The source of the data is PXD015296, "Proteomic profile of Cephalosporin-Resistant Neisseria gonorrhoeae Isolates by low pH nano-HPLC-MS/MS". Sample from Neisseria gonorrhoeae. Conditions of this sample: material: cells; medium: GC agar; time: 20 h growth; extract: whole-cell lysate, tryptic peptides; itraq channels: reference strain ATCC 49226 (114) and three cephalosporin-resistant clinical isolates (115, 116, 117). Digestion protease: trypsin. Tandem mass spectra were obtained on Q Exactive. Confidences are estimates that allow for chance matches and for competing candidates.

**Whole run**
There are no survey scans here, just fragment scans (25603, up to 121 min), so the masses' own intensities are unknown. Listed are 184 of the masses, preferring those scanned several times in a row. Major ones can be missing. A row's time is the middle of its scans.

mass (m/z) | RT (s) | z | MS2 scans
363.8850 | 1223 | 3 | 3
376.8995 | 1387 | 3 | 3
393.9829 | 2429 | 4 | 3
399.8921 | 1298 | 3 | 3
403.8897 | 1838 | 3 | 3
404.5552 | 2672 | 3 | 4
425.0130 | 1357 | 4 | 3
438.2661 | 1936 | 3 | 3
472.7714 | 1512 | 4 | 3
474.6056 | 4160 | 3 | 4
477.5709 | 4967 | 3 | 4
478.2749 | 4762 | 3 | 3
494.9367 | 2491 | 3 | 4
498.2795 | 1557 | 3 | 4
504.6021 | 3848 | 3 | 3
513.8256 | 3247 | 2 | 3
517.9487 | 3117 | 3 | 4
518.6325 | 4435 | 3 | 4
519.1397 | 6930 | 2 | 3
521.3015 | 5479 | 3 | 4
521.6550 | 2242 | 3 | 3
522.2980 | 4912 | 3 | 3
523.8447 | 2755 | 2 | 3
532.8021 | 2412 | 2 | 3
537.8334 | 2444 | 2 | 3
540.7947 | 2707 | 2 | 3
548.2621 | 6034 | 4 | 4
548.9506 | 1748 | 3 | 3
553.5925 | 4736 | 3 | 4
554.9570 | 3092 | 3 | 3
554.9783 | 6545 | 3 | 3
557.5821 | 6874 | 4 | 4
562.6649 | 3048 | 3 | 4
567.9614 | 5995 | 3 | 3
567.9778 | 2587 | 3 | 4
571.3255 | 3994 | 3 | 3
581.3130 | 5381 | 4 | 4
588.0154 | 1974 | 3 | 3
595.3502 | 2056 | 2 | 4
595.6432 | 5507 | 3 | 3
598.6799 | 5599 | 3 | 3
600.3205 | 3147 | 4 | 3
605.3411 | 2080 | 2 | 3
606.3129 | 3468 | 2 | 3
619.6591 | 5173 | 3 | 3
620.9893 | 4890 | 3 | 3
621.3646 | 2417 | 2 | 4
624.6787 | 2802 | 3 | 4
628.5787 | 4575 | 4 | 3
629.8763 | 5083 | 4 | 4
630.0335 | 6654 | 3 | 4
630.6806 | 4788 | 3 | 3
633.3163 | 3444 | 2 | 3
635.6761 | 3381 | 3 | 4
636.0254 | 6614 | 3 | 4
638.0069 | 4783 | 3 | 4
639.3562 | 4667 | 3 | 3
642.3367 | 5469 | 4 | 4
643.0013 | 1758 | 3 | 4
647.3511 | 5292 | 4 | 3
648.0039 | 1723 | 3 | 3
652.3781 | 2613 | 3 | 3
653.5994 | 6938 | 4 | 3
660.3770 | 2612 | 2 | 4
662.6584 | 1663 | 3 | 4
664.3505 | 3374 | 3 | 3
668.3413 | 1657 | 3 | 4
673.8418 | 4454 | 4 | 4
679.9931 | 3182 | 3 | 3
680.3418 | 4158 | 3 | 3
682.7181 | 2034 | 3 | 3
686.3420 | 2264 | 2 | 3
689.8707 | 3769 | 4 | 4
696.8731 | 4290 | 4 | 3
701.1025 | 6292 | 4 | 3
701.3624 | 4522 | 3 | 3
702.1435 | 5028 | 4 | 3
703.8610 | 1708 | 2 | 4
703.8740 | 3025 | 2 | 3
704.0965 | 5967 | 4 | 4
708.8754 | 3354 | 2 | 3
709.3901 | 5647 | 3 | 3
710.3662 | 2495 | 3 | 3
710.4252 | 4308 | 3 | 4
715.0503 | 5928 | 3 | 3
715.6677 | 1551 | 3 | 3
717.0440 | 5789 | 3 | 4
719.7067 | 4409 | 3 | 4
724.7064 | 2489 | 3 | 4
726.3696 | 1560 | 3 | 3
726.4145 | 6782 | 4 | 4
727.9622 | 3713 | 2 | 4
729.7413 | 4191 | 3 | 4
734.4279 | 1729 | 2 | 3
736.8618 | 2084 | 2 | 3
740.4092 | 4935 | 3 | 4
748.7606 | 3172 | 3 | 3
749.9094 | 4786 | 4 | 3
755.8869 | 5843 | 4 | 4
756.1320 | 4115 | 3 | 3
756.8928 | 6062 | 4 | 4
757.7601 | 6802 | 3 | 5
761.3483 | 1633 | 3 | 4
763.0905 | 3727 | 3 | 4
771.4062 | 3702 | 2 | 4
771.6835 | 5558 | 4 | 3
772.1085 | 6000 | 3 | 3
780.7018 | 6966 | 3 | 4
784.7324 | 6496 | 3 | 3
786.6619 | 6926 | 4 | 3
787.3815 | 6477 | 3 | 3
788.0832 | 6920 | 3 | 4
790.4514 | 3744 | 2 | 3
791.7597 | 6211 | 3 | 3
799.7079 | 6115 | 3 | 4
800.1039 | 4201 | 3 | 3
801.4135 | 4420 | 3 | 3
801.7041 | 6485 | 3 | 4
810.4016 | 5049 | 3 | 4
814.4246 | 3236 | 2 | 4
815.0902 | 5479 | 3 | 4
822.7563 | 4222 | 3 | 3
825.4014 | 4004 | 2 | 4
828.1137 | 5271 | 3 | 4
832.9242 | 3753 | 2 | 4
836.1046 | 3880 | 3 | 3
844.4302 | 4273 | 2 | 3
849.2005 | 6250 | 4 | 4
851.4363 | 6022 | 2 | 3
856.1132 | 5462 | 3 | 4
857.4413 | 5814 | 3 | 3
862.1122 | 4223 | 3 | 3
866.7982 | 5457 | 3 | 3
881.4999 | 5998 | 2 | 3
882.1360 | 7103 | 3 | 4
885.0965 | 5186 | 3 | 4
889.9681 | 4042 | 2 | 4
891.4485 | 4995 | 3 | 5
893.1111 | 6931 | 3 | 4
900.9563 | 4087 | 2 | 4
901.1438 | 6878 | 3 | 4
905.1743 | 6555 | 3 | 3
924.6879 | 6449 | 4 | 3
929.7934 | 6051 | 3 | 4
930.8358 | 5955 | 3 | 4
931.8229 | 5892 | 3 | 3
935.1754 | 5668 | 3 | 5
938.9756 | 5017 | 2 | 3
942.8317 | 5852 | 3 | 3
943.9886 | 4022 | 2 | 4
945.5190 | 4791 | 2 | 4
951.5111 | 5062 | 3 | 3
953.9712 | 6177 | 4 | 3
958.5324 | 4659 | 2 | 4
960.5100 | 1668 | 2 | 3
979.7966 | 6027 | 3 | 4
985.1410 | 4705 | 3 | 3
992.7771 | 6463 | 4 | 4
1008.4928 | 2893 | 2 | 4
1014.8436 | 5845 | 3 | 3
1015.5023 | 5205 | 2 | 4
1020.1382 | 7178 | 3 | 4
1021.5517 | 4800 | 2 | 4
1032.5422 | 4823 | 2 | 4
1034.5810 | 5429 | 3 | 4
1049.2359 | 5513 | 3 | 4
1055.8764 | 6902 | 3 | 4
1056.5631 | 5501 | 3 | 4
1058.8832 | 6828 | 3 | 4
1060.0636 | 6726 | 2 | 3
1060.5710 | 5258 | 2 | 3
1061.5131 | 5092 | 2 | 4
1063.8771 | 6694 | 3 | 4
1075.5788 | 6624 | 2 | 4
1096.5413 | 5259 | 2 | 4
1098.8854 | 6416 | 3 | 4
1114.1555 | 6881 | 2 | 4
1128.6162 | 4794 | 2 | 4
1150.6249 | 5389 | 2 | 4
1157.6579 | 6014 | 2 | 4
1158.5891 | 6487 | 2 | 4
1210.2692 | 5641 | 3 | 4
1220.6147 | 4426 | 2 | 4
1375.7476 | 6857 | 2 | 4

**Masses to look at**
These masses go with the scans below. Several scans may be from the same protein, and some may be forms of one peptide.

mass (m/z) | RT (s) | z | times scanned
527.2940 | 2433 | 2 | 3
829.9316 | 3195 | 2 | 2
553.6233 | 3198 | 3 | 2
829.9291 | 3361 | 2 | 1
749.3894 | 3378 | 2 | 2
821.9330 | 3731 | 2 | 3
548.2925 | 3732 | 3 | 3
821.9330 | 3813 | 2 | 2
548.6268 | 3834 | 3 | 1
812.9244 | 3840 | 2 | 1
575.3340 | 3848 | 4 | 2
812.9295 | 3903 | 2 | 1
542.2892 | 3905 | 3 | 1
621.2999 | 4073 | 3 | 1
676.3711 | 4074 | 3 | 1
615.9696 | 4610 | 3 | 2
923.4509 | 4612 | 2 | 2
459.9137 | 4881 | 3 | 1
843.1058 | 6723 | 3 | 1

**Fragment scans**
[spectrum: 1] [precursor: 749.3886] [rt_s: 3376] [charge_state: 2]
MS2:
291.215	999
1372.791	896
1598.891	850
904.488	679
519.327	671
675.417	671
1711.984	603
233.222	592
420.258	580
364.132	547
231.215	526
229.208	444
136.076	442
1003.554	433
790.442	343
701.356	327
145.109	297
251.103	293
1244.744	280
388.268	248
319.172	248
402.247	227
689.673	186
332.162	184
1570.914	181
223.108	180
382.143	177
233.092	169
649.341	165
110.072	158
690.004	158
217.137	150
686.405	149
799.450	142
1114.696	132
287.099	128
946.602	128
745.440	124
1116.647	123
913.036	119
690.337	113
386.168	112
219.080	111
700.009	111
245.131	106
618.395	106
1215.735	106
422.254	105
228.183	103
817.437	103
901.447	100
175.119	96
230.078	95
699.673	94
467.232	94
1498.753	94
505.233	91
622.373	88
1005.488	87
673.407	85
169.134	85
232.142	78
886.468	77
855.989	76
Candidate: YSMLVNDGVVEK[+144.1021] (confidence 99%)
Labelled peaks: y1 = 291.215, y2 = 420.258, y3 = 519.327, y4 = 618.395, y5 = 675.417, y6 = 790.442, y7 = 904.488, y8 = 1003.554, y9 = 1116.647, b2 = 251.103, b3 = 382.143, y2-18 = 402.247, y7-18 = 886.468, b2-18 = 233.092, b3-18 = 364.132, a2 = 223.108, internal ML-28 = 217.137, internal SM = 219.080, internal ND = 230.078, internal ML = 245.131, internal NDG = 287.099, internal SML = 332.162, internal VNDG = 386.168, Y immonium = 136.076, whole tag = 145.109

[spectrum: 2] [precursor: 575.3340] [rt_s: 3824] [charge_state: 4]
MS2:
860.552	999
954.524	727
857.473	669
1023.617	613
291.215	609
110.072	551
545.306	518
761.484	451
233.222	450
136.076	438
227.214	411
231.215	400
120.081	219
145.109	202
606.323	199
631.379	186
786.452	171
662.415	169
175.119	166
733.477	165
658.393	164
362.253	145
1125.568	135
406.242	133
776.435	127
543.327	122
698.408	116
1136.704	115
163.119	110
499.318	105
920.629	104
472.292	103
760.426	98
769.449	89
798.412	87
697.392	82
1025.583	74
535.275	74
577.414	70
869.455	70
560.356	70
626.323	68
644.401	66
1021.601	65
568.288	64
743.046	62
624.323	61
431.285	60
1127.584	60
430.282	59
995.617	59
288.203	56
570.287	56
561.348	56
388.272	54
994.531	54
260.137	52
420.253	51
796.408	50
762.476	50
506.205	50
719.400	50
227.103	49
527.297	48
Candidate: [+144.1021]-K[+144.1021]SGTVVYLHAPPETLLER (confidence 99%)
Labelled peaks: y1 = 175.119, y5 = 631.379, y6 = 760.426, y7 = 857.473, y8 = 954.524, y9 = 1025.583, b4 = 662.415, b5 = 761.484, b6 = 860.552, b7 = 1023.617, b8 = 1136.704, b4-18 = 644.401, a7 = 995.617, internal PE = 227.103, H immonium = 110.072, Y immonium = 136.076, whole tag = 145.109
Apparently also in the isolation window: [+144.1021]-AITDIQYGLAEDK[+144.1021] [z=3] - y1 = 291.215, y2 = 406.242, b3 = 430.282, b4 = 545.306, y4 = 606.323, b5 = 658.393, y6 = 776.435, b6 = 786.452

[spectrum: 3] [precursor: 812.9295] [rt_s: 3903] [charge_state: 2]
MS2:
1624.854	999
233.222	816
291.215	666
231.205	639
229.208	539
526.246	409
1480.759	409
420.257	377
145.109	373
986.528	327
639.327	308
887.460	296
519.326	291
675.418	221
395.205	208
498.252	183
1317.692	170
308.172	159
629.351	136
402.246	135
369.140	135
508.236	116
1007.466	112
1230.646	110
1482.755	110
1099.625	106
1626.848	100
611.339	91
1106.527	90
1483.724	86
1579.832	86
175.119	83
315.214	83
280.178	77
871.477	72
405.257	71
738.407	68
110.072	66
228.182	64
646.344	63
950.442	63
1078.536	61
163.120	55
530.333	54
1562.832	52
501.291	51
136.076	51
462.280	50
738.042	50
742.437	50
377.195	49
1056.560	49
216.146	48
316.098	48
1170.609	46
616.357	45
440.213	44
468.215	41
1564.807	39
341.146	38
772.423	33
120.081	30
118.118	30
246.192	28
Against scan 1, this peptide measures about 127.08 Da heavier. Shared peaks include scan 1's y1, y2, y3 and y5.
Candidate: [+144.1021]-YSMLVN[-17.0265]DGVVEK[+144.1021] (confidence 75%) / something else (confidence 25%)
Labelled peaks: y1 = 291.215, y2 = 420.257, y3 = 519.326, y5 = 675.418, y7 = 887.460, y8 = 986.528, y9 = 1099.625, y10 = 1230.646, y11 = 1317.692, b1 = 308.172, b2 = 395.205, b3 = 526.246, b4 = 639.327, b5 = 738.407, b7 = 950.442, b8 = 1007.466, b9 = 1106.527, y2-18 = 402.246, y6-18 = 772.423, b2-18 = 377.195, b3-18 = 508.236, a1 = 280.178, a3 = 498.252, a4 = 611.339, a9 = 1078.536, parent = 1624.854, internal VN[-17.0265]DG = 369.140, Y immonium = 136.076, whole tag = 145.109

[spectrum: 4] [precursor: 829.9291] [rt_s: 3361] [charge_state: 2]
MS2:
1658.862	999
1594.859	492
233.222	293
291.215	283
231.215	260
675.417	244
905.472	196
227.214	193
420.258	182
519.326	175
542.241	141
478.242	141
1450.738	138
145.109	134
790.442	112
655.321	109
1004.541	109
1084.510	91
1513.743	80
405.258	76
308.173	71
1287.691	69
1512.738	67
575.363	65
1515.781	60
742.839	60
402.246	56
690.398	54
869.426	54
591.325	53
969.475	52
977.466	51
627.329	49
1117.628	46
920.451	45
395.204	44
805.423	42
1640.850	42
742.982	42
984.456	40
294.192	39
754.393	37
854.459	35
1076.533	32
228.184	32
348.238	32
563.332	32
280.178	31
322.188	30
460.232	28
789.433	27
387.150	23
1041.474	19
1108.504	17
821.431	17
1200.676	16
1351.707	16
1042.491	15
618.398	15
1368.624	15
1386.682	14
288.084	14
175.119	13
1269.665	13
Against scan 1, this peptide measures about 161.08 Da heavier. The peaks in common include that scan's y1, y2, y3, y4, y5 and y6.
Candidate: [+144.1021]-YSM[+15.9949]LVN[+0.9840]DGVVEK[+144.1021] (confidence 99%)
Labelled peaks: y1 = 291.215, y2 = 420.258, y3 = 519.326, y4 = 618.398, y5 = 675.417, y6 = 790.442, y7 = 905.472, y8 = 1004.541, y9 = 1117.628, y11 = 1351.707, b1 = 308.173, b2 = 395.204, b3 = 542.241, b4 = 655.321, b5 = 754.393, b6 = 869.426, b7 = 984.456, b8 = 1041.474, y2-18 = 402.246, y11-64 = 1287.691, b3-64 = 478.242, b4-64 = 591.325, b5-64 = 690.398, b6-64 = 805.423, b7-64 = 920.451, b8-64 = 977.466, b9-64 = 1076.533, a1 = 280.178, a4 = 627.329, parent-17(2+) = 821.431, parent = 1658.862, internal N[+0.9840]DG = 288.084, internal VN[+0.9840]DG = 387.150, whole tag = 145.109

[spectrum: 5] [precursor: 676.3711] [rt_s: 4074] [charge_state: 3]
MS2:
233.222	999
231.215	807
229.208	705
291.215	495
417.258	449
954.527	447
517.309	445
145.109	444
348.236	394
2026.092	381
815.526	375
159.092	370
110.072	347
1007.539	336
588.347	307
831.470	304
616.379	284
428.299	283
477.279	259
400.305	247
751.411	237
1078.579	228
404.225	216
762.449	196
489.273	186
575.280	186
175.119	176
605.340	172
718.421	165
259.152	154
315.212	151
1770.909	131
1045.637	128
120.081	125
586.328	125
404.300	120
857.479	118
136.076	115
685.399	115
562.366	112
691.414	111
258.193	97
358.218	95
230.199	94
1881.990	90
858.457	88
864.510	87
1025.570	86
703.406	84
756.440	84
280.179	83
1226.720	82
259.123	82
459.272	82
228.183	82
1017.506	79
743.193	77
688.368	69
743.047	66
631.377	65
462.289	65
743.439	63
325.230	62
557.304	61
Candidate: [+144.1021]-SGTVVYLHAPPETLLER via the M+1 peak (confidence 90%)
Labelled peaks: y1 = 175.119, y5 = 631.377, y7 = 857.479, y8 = 954.527, y9 = 1025.570, b4 = 489.273, b5 = 588.347, b6 = 751.411, H immonium = 110.072, Y immonium = 136.076, whole tag = 145.109

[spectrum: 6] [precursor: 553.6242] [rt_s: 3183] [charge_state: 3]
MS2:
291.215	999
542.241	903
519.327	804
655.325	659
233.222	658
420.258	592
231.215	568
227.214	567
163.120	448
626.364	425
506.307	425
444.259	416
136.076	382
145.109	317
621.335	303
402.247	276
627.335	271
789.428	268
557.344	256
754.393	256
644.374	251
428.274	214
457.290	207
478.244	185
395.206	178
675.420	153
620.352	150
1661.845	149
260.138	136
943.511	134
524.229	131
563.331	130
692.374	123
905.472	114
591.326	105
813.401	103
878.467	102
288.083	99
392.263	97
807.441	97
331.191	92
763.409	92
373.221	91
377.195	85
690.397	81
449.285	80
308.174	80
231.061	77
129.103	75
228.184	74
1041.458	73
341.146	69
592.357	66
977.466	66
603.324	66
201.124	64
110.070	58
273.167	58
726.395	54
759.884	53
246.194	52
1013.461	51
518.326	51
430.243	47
Same neutral mass as scan 4, at another charge, but 3 min earlier. Shared peaks include scan 4's b3, b4, b5, y1, y2, y3, y5 and y7.
Candidate: [+144.1021]-YSM[+15.9949]LVN[+0.9840]DGVVEK[+144.1021] (confidence 95%)
Labelled peaks: y1 = 291.215, y2 = 420.258, y3 = 519.327, y5 = 675.420, y7 = 905.472, b1 = 308.174, b2 = 395.206, b3 = 542.241, b4 = 655.325, b5 = 754.393, y2-18 = 402.247, b2-18 = 377.195, b3-64 = 478.244, b3-18 = 524.229, b4-64 = 591.326, b5-64 = 690.397, b8-64 = 977.466, a5 = 726.395, internal N[+0.9840]DG = 288.083, Y immonium = 136.076, whole tag = 145.109

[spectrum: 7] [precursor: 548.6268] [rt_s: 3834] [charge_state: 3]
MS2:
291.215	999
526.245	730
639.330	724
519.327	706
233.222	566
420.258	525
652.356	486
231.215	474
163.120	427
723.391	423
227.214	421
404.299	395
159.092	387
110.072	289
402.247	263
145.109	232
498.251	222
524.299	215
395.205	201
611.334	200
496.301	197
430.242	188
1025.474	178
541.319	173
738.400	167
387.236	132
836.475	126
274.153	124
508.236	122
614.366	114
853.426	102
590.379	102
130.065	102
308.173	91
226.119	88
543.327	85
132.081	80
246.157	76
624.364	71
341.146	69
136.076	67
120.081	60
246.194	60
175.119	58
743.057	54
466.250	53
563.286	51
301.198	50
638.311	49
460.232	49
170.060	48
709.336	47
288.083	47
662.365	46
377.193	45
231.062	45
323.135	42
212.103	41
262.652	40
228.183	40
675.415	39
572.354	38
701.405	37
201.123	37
Candidate: [+144.1021]-YSMLVN[+0.9840]DGVVEK[+144.1021] via the M+1 peak (confidence 90%)
Labelled peaks: y1 = 291.215, y2 = 420.258, y3 = 519.327, y5 = 675.415, b1 = 308.173, b2 = 395.205, b3 = 526.245, b4 = 639.330, b5 = 738.400, b6 = 853.426, b8 = 1025.474, y2-18 = 402.247, b2-18 = 377.193, b3-18 = 508.236, a3 = 498.251, a4 = 611.334, internal N[+0.9840]D = 231.062, internal N[+0.9840]DG = 288.083, Y immonium = 136.076, whole tag = 145.109

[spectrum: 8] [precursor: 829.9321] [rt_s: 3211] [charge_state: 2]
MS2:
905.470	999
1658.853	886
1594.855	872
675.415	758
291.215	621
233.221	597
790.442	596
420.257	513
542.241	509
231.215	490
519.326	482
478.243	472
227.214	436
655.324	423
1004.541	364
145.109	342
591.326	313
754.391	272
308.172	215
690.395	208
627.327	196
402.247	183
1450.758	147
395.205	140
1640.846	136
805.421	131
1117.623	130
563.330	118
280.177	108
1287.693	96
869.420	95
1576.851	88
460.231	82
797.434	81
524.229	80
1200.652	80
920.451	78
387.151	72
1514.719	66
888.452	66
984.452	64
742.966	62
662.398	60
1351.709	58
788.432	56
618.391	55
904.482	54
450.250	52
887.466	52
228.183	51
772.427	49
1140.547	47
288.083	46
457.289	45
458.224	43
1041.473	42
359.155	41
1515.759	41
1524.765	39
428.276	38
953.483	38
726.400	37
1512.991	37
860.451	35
Same neutral mass as scan 6, at another charge and at about the same time. Shared peaks include that scan's b3, b4, b5, y1, y2, y3, y5 and y7.
Candidate: [+144.1021]-YSM[+15.9949]LVN[+0.9840]DGVVEK[+144.1021] (confidence 99%)
Labelled peaks: y1 = 291.215, y2 = 420.257, y3 = 519.326, y4 = 618.391, y5 = 675.415, y6 = 790.442, y7 = 905.470, y8 = 1004.541, y9 = 1117.623, b1 = 308.172, b2 = 395.205, b3 = 542.241, b4 = 655.324, b5 = 754.391, b6 = 869.420, b7 = 984.452, b8 = 1041.473, y2-18 = 402.247, y6-18 = 772.427, y7-18 = 887.466, y7-17 = 888.452, y10-64 = 1200.652, y11-64 = 1287.693, b3-64 = 478.243, b3-18 = 524.229, b4-64 = 591.326, b5-64 = 690.395, b6-64 = 805.421, b7-64 = 920.451, a1 = 280.177, a4 = 627.327, a5 = 726.400, parent = 1658.853, internal N[+0.9840]DG = 288.083, internal VN[+0.9840]DG = 387.151, whole tag = 145.109

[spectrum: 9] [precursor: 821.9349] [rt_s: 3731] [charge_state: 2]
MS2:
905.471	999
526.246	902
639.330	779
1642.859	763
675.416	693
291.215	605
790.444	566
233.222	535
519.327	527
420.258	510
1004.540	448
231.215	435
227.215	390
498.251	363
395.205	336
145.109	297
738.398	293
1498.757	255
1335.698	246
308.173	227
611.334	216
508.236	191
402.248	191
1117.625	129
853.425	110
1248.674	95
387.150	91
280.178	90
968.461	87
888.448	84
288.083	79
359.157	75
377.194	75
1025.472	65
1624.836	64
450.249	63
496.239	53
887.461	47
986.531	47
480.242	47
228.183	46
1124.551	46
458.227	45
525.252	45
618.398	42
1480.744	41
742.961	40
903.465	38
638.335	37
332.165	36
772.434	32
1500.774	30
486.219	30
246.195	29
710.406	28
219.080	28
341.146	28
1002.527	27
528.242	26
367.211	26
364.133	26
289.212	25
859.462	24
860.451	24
Relative to scan 4, this peptide measures about 15.99 Da lighter. Shared peaks include scan 4's y2, y3, y4, y5, y6, y7, y8 and y9. Moved by the same mass: that scan's b3 to 526.246, b4 to 639.330, b5 to 738.398, b6 to 853.425, b7 to 968.461.
Candidate: [+144.1021]-YSMLVN[+0.9840]DGVVEK[+144.1021] (confidence 99%)
Labelled peaks: y1 = 291.215, y2 = 420.258, y3 = 519.327, y4 = 618.398, y5 = 675.416, y6 = 790.444, y7 = 905.471, y8 = 1004.540, y9 = 1117.625, y10 = 1248.674, y11 = 1335.698, b1 = 308.173, b2 = 395.205, b3 = 526.246, b4 = 639.330, b5 = 738.398, b6 = 853.425, b7 = 968.461, b8 = 1025.472, b9 = 1124.551, y2-18 = 402.248, y6-18 = 772.434, y7-18 = 887.461, y7-17 = 888.448, y8-18 = 986.531, b2-18 = 377.194, b3-18 = 508.236, a1 = 280.178, a2 = 367.211, a3 = 498.251, a4 = 611.334, a5 = 710.406, parent = 1642.859, internal SM = 219.080, internal N[+0.9840]DG = 288.083, internal SML = 332.165, internal VN[+0.9840]DG = 387.150, whole tag = 145.109

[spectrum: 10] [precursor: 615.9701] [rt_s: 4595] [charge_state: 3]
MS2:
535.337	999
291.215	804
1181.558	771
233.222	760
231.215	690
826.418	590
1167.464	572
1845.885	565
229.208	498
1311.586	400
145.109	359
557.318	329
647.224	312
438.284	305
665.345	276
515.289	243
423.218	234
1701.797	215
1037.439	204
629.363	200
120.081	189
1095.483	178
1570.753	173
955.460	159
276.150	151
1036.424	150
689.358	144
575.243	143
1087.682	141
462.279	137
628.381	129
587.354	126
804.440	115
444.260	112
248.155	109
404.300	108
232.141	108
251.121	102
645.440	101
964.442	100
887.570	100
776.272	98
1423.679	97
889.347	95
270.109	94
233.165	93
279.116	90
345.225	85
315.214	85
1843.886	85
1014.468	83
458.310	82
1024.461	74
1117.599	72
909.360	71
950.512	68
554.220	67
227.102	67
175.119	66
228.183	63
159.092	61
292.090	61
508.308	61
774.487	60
Candidate: [+144.1021]-MFIEPEEPGDPFK[+144.1021] with a sodium ion in place of a proton (+21.982 Da); the site is not settled (confidence 90%)
Labelled peaks: y1 = 291.215, y2 = 438.284, y3 = 535.337, y6 = 804.440, y7 = 955.460, y9 = 1181.558, y11 = 1423.679, y12 = 1570.753, b1 = 276.150, b2 = 423.218, b4 = 665.345, b7-18 = 1024.461, a1 = 248.155, a3 = 508.308, parent = 1845.885, internal PGD = 270.109, internal PEE[+21.9819]PGD = 647.224, F immonium = 120.081, whole tag = 145.109

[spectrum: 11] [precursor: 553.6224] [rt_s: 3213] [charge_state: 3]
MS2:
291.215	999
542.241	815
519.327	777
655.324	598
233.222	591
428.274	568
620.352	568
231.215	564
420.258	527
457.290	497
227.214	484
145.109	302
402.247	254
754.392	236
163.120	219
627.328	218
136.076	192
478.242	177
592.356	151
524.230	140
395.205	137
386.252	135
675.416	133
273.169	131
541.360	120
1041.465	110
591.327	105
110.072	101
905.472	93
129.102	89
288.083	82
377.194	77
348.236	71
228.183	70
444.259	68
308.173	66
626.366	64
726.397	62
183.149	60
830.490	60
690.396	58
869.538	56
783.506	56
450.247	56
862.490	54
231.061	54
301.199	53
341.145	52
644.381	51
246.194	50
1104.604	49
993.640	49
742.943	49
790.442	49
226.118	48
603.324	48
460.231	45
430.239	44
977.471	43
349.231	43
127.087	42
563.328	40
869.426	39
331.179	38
The same neutral mass as scan 4, in a different charge state, but 2 min earlier. Recurring here: scan 4's b6, b8, y1, y2, y3, y5, y6 and y7.
Candidate: [+144.1021]-YSM[+15.9949]LVN[+0.9840]DGVVEK[+144.1021] (confidence 99%)
Labelled peaks: y1 = 291.215, y2 = 420.258, y3 = 519.327, y5 = 675.416, y6 = 790.442, y7 = 905.472, b1 = 308.173, b2 = 395.205, b3 = 542.241, b4 = 655.324, b5 = 754.392, b6 = 869.426, b8 = 1041.465, y2-18 = 402.247, b2-18 = 377.194, b3-64 = 478.242, b3-18 = 524.230, b4-64 = 591.327, b5-64 = 690.396, b8-64 = 977.471, a4 = 627.328, a5 = 726.397, internal N[+0.9840]D = 231.061, internal N[+0.9840]DG = 288.083, Y immonium = 136.076, whole tag = 145.109

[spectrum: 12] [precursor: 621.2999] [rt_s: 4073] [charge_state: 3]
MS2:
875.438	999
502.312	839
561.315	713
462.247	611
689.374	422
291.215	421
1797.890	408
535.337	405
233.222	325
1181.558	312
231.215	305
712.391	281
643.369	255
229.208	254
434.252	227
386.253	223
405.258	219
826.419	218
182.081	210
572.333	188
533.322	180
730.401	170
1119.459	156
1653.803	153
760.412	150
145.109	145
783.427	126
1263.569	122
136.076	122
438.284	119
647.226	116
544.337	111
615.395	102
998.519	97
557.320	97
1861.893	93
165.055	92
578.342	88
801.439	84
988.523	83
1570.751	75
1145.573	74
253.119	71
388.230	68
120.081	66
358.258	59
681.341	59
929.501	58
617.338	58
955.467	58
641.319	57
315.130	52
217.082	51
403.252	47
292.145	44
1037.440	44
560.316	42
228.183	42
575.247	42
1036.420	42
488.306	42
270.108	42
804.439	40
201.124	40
Compared with scan 10, this peptide measures about 15.99 Da heavier. Recurring here: scan 10's y1, y2, y3, y6, y7, y9 and y12. Moved by the same mass: that scan's b1 to 292.145, b4 to 681.341.
Candidate: [+144.1021]-M[+15.9949]FIEPEEPGDPFK[+144.1021], carrying a sodium ion in place of a proton (+21.982 Da) at an undetermined site (confidence 90%)
Labelled peaks: y1 = 291.215, y2 = 438.284, y3 = 535.337, y6 = 804.439, y7 = 955.467, y9 = 1181.558, y12 = 1570.751, b1 = 292.145, b4 = 681.341, y5-18 = 689.374, b10-64 = 1263.569, parent = 1861.893, F immonium = 120.081, whole tag = 145.109

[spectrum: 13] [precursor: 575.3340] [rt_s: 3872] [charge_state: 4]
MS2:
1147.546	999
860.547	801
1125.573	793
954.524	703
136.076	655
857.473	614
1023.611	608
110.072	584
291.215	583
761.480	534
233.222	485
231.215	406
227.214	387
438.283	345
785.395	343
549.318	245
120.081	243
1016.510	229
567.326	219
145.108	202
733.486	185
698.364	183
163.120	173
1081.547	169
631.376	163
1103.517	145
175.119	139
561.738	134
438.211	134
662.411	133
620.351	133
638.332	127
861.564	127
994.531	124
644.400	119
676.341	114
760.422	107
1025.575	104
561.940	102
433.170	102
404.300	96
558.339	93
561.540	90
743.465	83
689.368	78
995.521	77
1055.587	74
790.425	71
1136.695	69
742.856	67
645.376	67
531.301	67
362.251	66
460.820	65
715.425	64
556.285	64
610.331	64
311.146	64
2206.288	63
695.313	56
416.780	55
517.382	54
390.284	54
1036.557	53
The same precursor as scan 2. The peaks in common include scan 2's b7, b8, y1, y5, y6, y7, y8 and y9.
Candidate: [+144.1021]-K[+144.1021]SGTVVYLHAPPETLLER (confidence 99%)
Labelled peaks: y1 = 175.119, y5 = 631.376, y6 = 760.422, y7 = 857.473, y8 = 954.524, y9 = 1025.575, b4 = 662.411, b5 = 761.480, b6 = 860.547, b7 = 1023.611, b8 = 1136.695, b4-18 = 644.400, b4-17 = 645.376, b5-18 = 743.465, a5 = 733.486, H immonium = 110.072, Y immonium = 136.076, whole tag = 145.108

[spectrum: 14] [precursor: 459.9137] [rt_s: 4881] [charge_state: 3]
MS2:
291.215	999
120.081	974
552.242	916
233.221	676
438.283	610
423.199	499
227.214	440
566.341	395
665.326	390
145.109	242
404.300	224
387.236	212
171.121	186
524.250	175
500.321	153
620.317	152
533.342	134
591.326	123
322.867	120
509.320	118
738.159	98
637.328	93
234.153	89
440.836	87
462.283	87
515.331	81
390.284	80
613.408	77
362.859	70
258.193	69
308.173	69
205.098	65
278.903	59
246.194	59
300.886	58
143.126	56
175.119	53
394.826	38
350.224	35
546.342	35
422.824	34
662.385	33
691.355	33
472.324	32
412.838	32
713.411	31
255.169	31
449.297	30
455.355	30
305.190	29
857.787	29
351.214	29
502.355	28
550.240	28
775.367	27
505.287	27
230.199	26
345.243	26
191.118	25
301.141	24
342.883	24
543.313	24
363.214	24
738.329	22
Candidate: [+144.1021]-YN[+0.9840]ELFGAFK[+144.1021] (confidence 99%)
Labelled peaks: y1 = 291.215, y2 = 438.283, y3 = 509.320, y4 = 566.341, y5 = 713.411, b1 = 308.173, b2 = 423.199, b3 = 552.242, b4 = 665.326, a3 = 524.250, a4 = 637.328, internal FG = 205.098, F immonium = 120.081, whole tag = 145.109

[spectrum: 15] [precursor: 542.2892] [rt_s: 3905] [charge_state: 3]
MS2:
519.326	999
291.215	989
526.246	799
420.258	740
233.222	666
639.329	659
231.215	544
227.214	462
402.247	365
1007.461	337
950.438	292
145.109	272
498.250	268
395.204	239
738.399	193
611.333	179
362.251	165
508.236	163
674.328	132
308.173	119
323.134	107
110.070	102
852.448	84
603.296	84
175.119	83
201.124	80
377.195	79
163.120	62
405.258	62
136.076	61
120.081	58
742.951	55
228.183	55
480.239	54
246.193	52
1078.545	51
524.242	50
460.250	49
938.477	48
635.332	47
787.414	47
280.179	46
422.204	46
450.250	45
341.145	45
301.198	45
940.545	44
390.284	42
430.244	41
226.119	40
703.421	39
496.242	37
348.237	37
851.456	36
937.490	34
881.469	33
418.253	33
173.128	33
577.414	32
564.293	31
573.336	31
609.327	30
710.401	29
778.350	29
Relative to scan 1, this peptide measures about 127.08 Da heavier. The peaks in common include scan 1's y1, y2 and y3.
Candidate: [+144.1021]-YSMLVN[-17.0265]DGVVEK[+144.1021] (confidence 65%) / something else (confidence 35%)
Labelled peaks: y1 = 291.215, y2 = 420.258, y3 = 519.326, b1 = 308.173, b2 = 395.204, b3 = 526.246, b4 = 639.329, b5 = 738.399, b7 = 950.438, b8 = 1007.461, y2-18 = 402.247, b2-18 = 377.195, b3-18 = 508.236, a1 = 280.179, a3 = 498.250, a4 = 611.333, a5 = 710.401, Y immonium = 136.076, whole tag = 145.109

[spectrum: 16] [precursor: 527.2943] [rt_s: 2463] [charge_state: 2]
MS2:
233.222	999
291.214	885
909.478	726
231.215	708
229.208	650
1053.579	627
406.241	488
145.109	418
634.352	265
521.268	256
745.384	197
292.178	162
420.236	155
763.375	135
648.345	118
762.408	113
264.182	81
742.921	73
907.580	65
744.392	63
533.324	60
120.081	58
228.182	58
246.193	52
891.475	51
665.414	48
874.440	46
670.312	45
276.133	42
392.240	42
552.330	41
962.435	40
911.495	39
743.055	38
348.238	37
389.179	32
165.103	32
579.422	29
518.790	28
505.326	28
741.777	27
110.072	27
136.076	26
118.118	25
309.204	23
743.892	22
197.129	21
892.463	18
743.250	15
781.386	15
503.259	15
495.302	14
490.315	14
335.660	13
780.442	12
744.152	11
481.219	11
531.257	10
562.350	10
Candidate: [+144.1021]-EDLGFGK[+144.1021] (confidence 99%)
Labelled peaks: y1 = 291.214, y2 = 348.238, y3 = 495.302, y4 = 552.330, y5 = 665.414, y6 = 780.442, b2 = 389.179, b6 = 763.375, parent-17(2+) = 518.790, parent = 1053.579, F immonium = 120.081, whole tag = 145.109

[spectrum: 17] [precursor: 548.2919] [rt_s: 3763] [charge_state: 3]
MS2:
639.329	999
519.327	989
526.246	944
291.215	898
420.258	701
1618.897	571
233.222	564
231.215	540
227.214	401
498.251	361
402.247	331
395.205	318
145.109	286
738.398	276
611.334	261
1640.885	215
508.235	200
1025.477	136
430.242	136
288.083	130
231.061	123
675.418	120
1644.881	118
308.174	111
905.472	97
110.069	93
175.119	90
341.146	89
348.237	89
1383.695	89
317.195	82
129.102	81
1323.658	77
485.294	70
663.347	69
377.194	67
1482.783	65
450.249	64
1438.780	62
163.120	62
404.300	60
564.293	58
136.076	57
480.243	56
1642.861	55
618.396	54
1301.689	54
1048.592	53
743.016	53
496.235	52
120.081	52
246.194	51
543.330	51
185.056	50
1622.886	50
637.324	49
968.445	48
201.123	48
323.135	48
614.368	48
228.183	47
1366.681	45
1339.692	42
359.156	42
The same neutral mass as scan 9, in a different charge state. Shared peaks include scan 9's b7, b8, y1, y2, y3, y4, y5 and y7.
Candidate: [+144.1021]-YSMLVN[+0.9840]DGVVEK[+144.1021] (confidence 95%)
Labelled peaks: y1 = 291.215, y2 = 420.258, y3 = 519.327, y4 = 618.396, y5 = 675.418, y7 = 905.472, b1 = 308.174, b2 = 395.205, b3 = 526.246, b4 = 639.329, b5 = 738.398, b7 = 968.445, b8 = 1025.477, y2-18 = 402.247, b2-18 = 377.194, b3-18 = 508.235, a3 = 498.251, a4 = 611.334, parent = 1642.861, internal N[+0.9840]D = 231.061, internal N[+0.9840]DG = 288.083, Y immonium = 136.076, whole tag = 145.109

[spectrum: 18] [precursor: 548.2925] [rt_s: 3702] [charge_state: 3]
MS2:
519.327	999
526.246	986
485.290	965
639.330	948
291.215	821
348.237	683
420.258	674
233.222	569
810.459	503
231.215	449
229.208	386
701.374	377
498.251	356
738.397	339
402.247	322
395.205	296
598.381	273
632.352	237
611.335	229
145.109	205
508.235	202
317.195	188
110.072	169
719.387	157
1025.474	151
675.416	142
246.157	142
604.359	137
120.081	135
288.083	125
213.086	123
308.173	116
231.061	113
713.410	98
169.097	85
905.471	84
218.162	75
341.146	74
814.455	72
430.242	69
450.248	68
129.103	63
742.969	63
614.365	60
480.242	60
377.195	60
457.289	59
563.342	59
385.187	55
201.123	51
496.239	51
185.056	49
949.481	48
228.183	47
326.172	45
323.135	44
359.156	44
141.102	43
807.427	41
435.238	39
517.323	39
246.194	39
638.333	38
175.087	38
The same neutral mass as scan 9, in a different charge state and at about the same time. Recurring here: that scan's b4, b5, b8, y1, y2, y3, y5 and y7.
Candidate: [+144.1021]-YSMLVN[+0.9840]DGVVEK[+144.1021] (confidence 95%)
Labelled peaks: y1 = 291.215, y2 = 420.258, y3 = 519.327, y5 = 675.416, y7 = 905.471, b1 = 308.173, b2 = 395.205, b3 = 526.246, b4 = 639.330, b5 = 738.397, b8 = 1025.474, y2-18 = 402.247, b2-18 = 377.195, b3-18 = 508.235, a3 = 498.251, a4 = 611.335, internal N[+0.9840]D = 231.061, internal N[+0.9840]DG = 288.083, whole tag = 145.109

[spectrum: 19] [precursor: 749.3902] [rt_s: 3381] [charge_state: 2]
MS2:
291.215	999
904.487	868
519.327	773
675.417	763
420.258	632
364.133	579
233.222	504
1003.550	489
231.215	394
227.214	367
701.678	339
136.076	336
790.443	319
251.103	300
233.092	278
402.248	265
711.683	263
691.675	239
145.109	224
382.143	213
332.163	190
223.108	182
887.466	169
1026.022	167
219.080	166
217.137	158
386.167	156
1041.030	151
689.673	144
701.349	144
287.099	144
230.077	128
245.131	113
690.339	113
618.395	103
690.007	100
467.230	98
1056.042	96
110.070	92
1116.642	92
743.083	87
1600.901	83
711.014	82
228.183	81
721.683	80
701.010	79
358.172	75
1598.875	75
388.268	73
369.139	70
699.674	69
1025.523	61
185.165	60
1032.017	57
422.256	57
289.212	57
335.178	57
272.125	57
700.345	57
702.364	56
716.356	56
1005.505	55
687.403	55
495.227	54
The same precursor as scan 1 and at about the same time. The peaks in common include scan 1's y2, y3, y4, y5, y6, y7, y8 and y9.
Candidate: YSMLVNDGVVEK[+144.1021] (confidence 99%)
Labelled peaks: y1 = 291.215, y2 = 420.258, y3 = 519.327, y4 = 618.395, y5 = 675.417, y6 = 790.443, y7 = 904.487, y8 = 1003.550, y9 = 1116.642, b2 = 251.103, b3 = 382.143, b4 = 495.227, y2-18 = 402.248, y7-17 = 887.466, b2-18 = 233.092, b3-18 = 364.133, a2 = 223.108, a4 = 467.230, internal ML-28 = 217.137, internal SM = 219.080, internal ND = 230.077, internal ML = 245.131, internal DGV = 272.125, internal NDG = 287.099, internal SML = 332.163, internal VNDG = 386.167, Y immonium = 136.076, whole tag = 145.109

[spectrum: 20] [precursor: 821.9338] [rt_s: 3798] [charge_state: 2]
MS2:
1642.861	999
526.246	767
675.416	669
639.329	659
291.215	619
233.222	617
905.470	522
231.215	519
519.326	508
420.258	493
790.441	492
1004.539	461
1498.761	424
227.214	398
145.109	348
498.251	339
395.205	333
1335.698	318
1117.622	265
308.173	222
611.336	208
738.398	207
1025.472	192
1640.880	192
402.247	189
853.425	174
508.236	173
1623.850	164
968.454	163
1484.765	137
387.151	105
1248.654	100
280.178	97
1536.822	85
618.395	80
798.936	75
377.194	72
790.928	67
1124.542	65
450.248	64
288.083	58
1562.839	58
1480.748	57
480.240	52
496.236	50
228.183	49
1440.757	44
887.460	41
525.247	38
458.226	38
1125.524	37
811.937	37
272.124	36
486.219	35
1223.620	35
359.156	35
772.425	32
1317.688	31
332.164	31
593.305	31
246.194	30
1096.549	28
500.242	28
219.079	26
The same neutral mass as scan 17, at another charge. Shared peaks include scan 17's b7, b8, y1, y2, y3, y4, y5 and y7.
Candidate: [+144.1021]-YSMLVN[+0.9840]DGVVEK[+144.1021] (confidence 99%)
Labelled peaks: y1 = 291.215, y2 = 420.258, y3 = 519.326, y4 = 618.395, y5 = 675.416, y6 = 790.441, y7 = 905.470, y8 = 1004.539, y9 = 1117.622, y10 = 1248.654, y11 = 1335.698, b1 = 308.173, b2 = 395.205, b3 = 526.246, b4 = 639.329, b5 = 738.398, b6 = 853.425, b7 = 968.454, b8 = 1025.472, b9 = 1124.542, b10 = 1223.620, y2-18 = 402.247, y6-18 = 772.425, y7-18 = 887.460, y11-18 = 1317.688, b2-18 = 377.194, b3-18 = 508.236, a1 = 280.178, a3 = 498.251, a4 = 611.336, a9 = 1096.549, parent = 1642.861, internal SM = 219.079, internal DGV = 272.124, internal N[+0.9840]DG = 288.083, internal SML = 332.164, internal VN[+0.9840]DG = 387.151, whole tag = 145.109

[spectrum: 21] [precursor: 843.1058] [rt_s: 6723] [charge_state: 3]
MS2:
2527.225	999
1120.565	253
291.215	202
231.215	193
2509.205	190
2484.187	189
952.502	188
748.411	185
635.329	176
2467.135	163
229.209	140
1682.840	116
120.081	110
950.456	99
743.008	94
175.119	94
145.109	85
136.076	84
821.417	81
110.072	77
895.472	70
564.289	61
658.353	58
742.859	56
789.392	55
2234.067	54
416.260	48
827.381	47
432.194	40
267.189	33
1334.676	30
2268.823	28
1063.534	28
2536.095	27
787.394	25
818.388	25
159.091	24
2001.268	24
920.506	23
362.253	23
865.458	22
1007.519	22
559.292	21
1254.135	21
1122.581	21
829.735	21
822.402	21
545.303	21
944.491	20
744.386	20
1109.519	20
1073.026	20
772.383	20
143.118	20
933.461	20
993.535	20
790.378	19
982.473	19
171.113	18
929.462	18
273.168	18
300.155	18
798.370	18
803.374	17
Candidate: [+144.1021]-QYQALFGIENVGLEFEEGALR (confidence 99%)
Labelled peaks: y1 = 175.119, y4 = 416.260, y5 = 545.303, y7 = 821.417, y8 = 950.456, y9 = 1063.534, y10 = 1120.565, b1 = 273.168, b3 = 564.289, b4 = 635.329, b5 = 748.411, b6 = 895.472, b7 = 952.502, internal GIE = 300.155, F immonium = 120.081, Y immonium = 136.076, whole tag = 145.109

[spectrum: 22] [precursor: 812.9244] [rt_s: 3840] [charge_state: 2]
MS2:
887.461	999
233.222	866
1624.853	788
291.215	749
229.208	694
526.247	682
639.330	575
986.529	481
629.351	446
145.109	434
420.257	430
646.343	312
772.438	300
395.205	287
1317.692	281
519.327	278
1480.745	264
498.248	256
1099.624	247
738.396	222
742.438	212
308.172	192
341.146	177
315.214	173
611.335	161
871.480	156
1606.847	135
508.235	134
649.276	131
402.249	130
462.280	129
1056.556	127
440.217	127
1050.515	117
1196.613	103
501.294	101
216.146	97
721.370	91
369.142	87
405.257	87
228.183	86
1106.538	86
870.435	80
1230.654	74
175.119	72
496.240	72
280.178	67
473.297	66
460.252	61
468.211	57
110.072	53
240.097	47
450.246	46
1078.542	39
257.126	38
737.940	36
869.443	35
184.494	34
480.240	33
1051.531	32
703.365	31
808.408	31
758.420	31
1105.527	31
Compared with scan 19, the neutral mass is about 127.07 Da heavier. Recurring here: that scan's y1, y2 and y3.
Candidate: [+144.1021]-YSMLVN[-17.0265]DGVVEK[+144.1021] (confidence 70%) / something else (confidence 30%)
Labelled peaks: y1 = 291.215, y2 = 420.257, y3 = 519.327, y7 = 887.461, y8 = 986.529, y9 = 1099.624, y10 = 1230.654, y11 = 1317.692, b1 = 308.172, b2 = 395.205, b3 = 526.247, b4 = 639.330, b5 = 738.396, b9 = 1106.538, y2-18 = 402.249, y6-18 = 772.438, y7-18 = 869.443, y7-17 = 870.435, b3-18 = 508.235, a1 = 280.178, a3 = 498.248, a4 = 611.335, a9 = 1078.542, parent = 1624.853, internal VN[-17.0265]DG = 369.142, whole tag = 145.109

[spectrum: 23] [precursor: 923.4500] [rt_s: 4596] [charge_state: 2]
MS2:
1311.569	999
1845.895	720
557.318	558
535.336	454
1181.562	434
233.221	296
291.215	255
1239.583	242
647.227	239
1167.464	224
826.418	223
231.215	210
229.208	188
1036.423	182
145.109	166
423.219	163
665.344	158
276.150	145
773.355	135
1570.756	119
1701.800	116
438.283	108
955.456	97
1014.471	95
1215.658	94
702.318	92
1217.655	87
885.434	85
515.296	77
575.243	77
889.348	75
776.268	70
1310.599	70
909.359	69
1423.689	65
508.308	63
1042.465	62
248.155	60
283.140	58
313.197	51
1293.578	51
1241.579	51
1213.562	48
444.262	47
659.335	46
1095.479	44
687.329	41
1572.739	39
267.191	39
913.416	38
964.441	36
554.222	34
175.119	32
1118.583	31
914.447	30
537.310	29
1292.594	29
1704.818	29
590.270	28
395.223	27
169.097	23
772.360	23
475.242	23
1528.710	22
Same neutral mass as scan 10, in a different charge state and at about the same time. Shared peaks include that scan's b4, y1, y2, y3, y7, y9, y11 and y12.
Candidate: [+144.1021]-MFIEPEEPGDPFK[+144.1021] and a sodium ion in place of a proton (+21.982 Da), position not fixed by the fragments (confidence 90%)
Labelled peaks: y1 = 291.215, y2 = 438.283, y3 = 535.336, y7 = 955.456, y9 = 1181.562, y10 = 1310.599, y11 = 1423.689, y12 = 1570.756, b1 = 276.150, b2 = 423.219, b4 = 665.344, b7 = 1042.465, b10 = 1311.569, y10-18 = 1292.594, a1 = 248.155, a2 = 395.223, a3 = 508.308, a7 = 1014.471, parent-18(2+) = 914.447, parent = 1845.895, internal PEE[+21.9819]PGD = 647.227, whole tag = 145.109

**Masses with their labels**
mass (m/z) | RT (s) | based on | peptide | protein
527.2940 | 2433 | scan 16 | [+144.1021]-EDLGFGK[+144.1021] | Hybrid peroxiredoxin hyPrx5 (A0A1D3ETN3)
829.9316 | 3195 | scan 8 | [+144.1021]-YSM[+15.9949]LVN[+0.9840]DGVVEK[+144.1021] | Hybrid peroxiredoxin hyPrx5 (A0A1D3ETN3)
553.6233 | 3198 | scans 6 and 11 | [+144.1021]-YSM[+15.9949]LVN[+0.9840]DGVVEK[+144.1021] | Hybrid peroxiredoxin hyPrx5 (A0A1D3ETN3)
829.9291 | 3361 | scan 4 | [+144.1021]-YSM[+15.9949]LVN[+0.9840]DGVVEK[+144.1021] | Hybrid peroxiredoxin hyPrx5 (A0A1D3ETN3)
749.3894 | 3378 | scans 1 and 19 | YSMLVNDGVVEK[+144.1021] | Hybrid peroxiredoxin hyPrx5 (A0A1D3ETN3)
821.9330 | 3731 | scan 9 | [+144.1021]-YSMLVN[+0.9840]DGVVEK[+144.1021] | Hybrid peroxiredoxin hyPrx5 (A0A1D3ETN3)
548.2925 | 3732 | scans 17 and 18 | [+144.1021]-YSMLVN[+0.9840]DGVVEK[+144.1021] | Hybrid peroxiredoxin hyPrx5 (A0A1D3ETN3)
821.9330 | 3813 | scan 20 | [+144.1021]-YSMLVN[+0.9840]DGVVEK[+144.1021] | Hybrid peroxiredoxin hyPrx5 (A0A1D3ETN3)
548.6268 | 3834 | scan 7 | [+144.1021]-YSMLVN[+0.9840]DGVVEK[+144.1021] via the M+1 peak | Hybrid peroxiredoxin hyPrx5 (A0A1D3ETN3)
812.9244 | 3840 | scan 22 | [+144.1021]-YSMLVN[-17.0265]DGVVEK[+144.1021] (uncertain) | Hybrid peroxiredoxin hyPrx5 (A0A1D3ETN3), if the peptide is right
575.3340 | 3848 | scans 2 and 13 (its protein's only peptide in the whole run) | [+144.1021]-K[+144.1021]SGTVVYLHAPPETLLER | aroK (rests on one peptide)
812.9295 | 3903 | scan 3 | [+144.1021]-YSMLVN[-17.0265]DGVVEK[+144.1021] (uncertain) | Hybrid peroxiredoxin hyPrx5 (A0A1D3ETN3), if the peptide is right
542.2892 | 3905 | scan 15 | [+144.1021]-YSMLVN[-17.0265]DGVVEK[+144.1021] (uncertain) | Hybrid peroxiredoxin hyPrx5 (A0A1D3ETN3), if the peptide is right
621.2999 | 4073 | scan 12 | [+144.1021]-M[+15.9949]FIEPEEPGDPFK[+144.1021] plus a sodium ion in place of a proton (+21.982 Da), site not determined | Hybrid peroxiredoxin hyPrx5 (A0A1D3ETN3)
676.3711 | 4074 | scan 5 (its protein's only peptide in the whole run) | [+144.1021]-SGTVVYLHAPPETLLER via the M+1 peak | aroK (rests on one peptide)
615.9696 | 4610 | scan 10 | [+144.1021]-MFIEPEEPGDPFK[+144.1021] with a sodium ion in place of a proton (+21.982 Da); the site is not settled | Hybrid peroxiredoxin hyPrx5 (A0A1D3ETN3)
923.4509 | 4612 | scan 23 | [+144.1021]-MFIEPEEPGDPFK[+144.1021] and a sodium ion in place of a proton (+21.982 Da), position not fixed by the fragments | Hybrid peroxiredoxin hyPrx5 (A0A1D3ETN3)
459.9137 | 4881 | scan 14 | [+144.1021]-YN[+0.9840]ELFGAFK[+144.1021] | Hybrid peroxiredoxin hyPrx5 (A0A1D3ETN3)
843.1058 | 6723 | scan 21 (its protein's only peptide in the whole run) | [+144.1021]-QYQALFGIENVGLEFEEGALR | clpX (rests on one peptide)

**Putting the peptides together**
- Scans 1, 4, 6, 7, 8, 9, 10, 11, 12, 14, 16, 17, 18, 19, 20 and 23: 4 peptides of Hybrid peroxiredoxin hyPrx5 (E8M63_09815, A0A1D3ETN3). These scans cover residues 59-67, 118-124 and 129-153 of its 245 residues. Scans 3, 15 and 22 may belong here too.
- Scans 2, 5 and 13: 2 peptides of Shikimate kinase (aroK, O50467). These scans cover residues 61-78 of its 134 residues.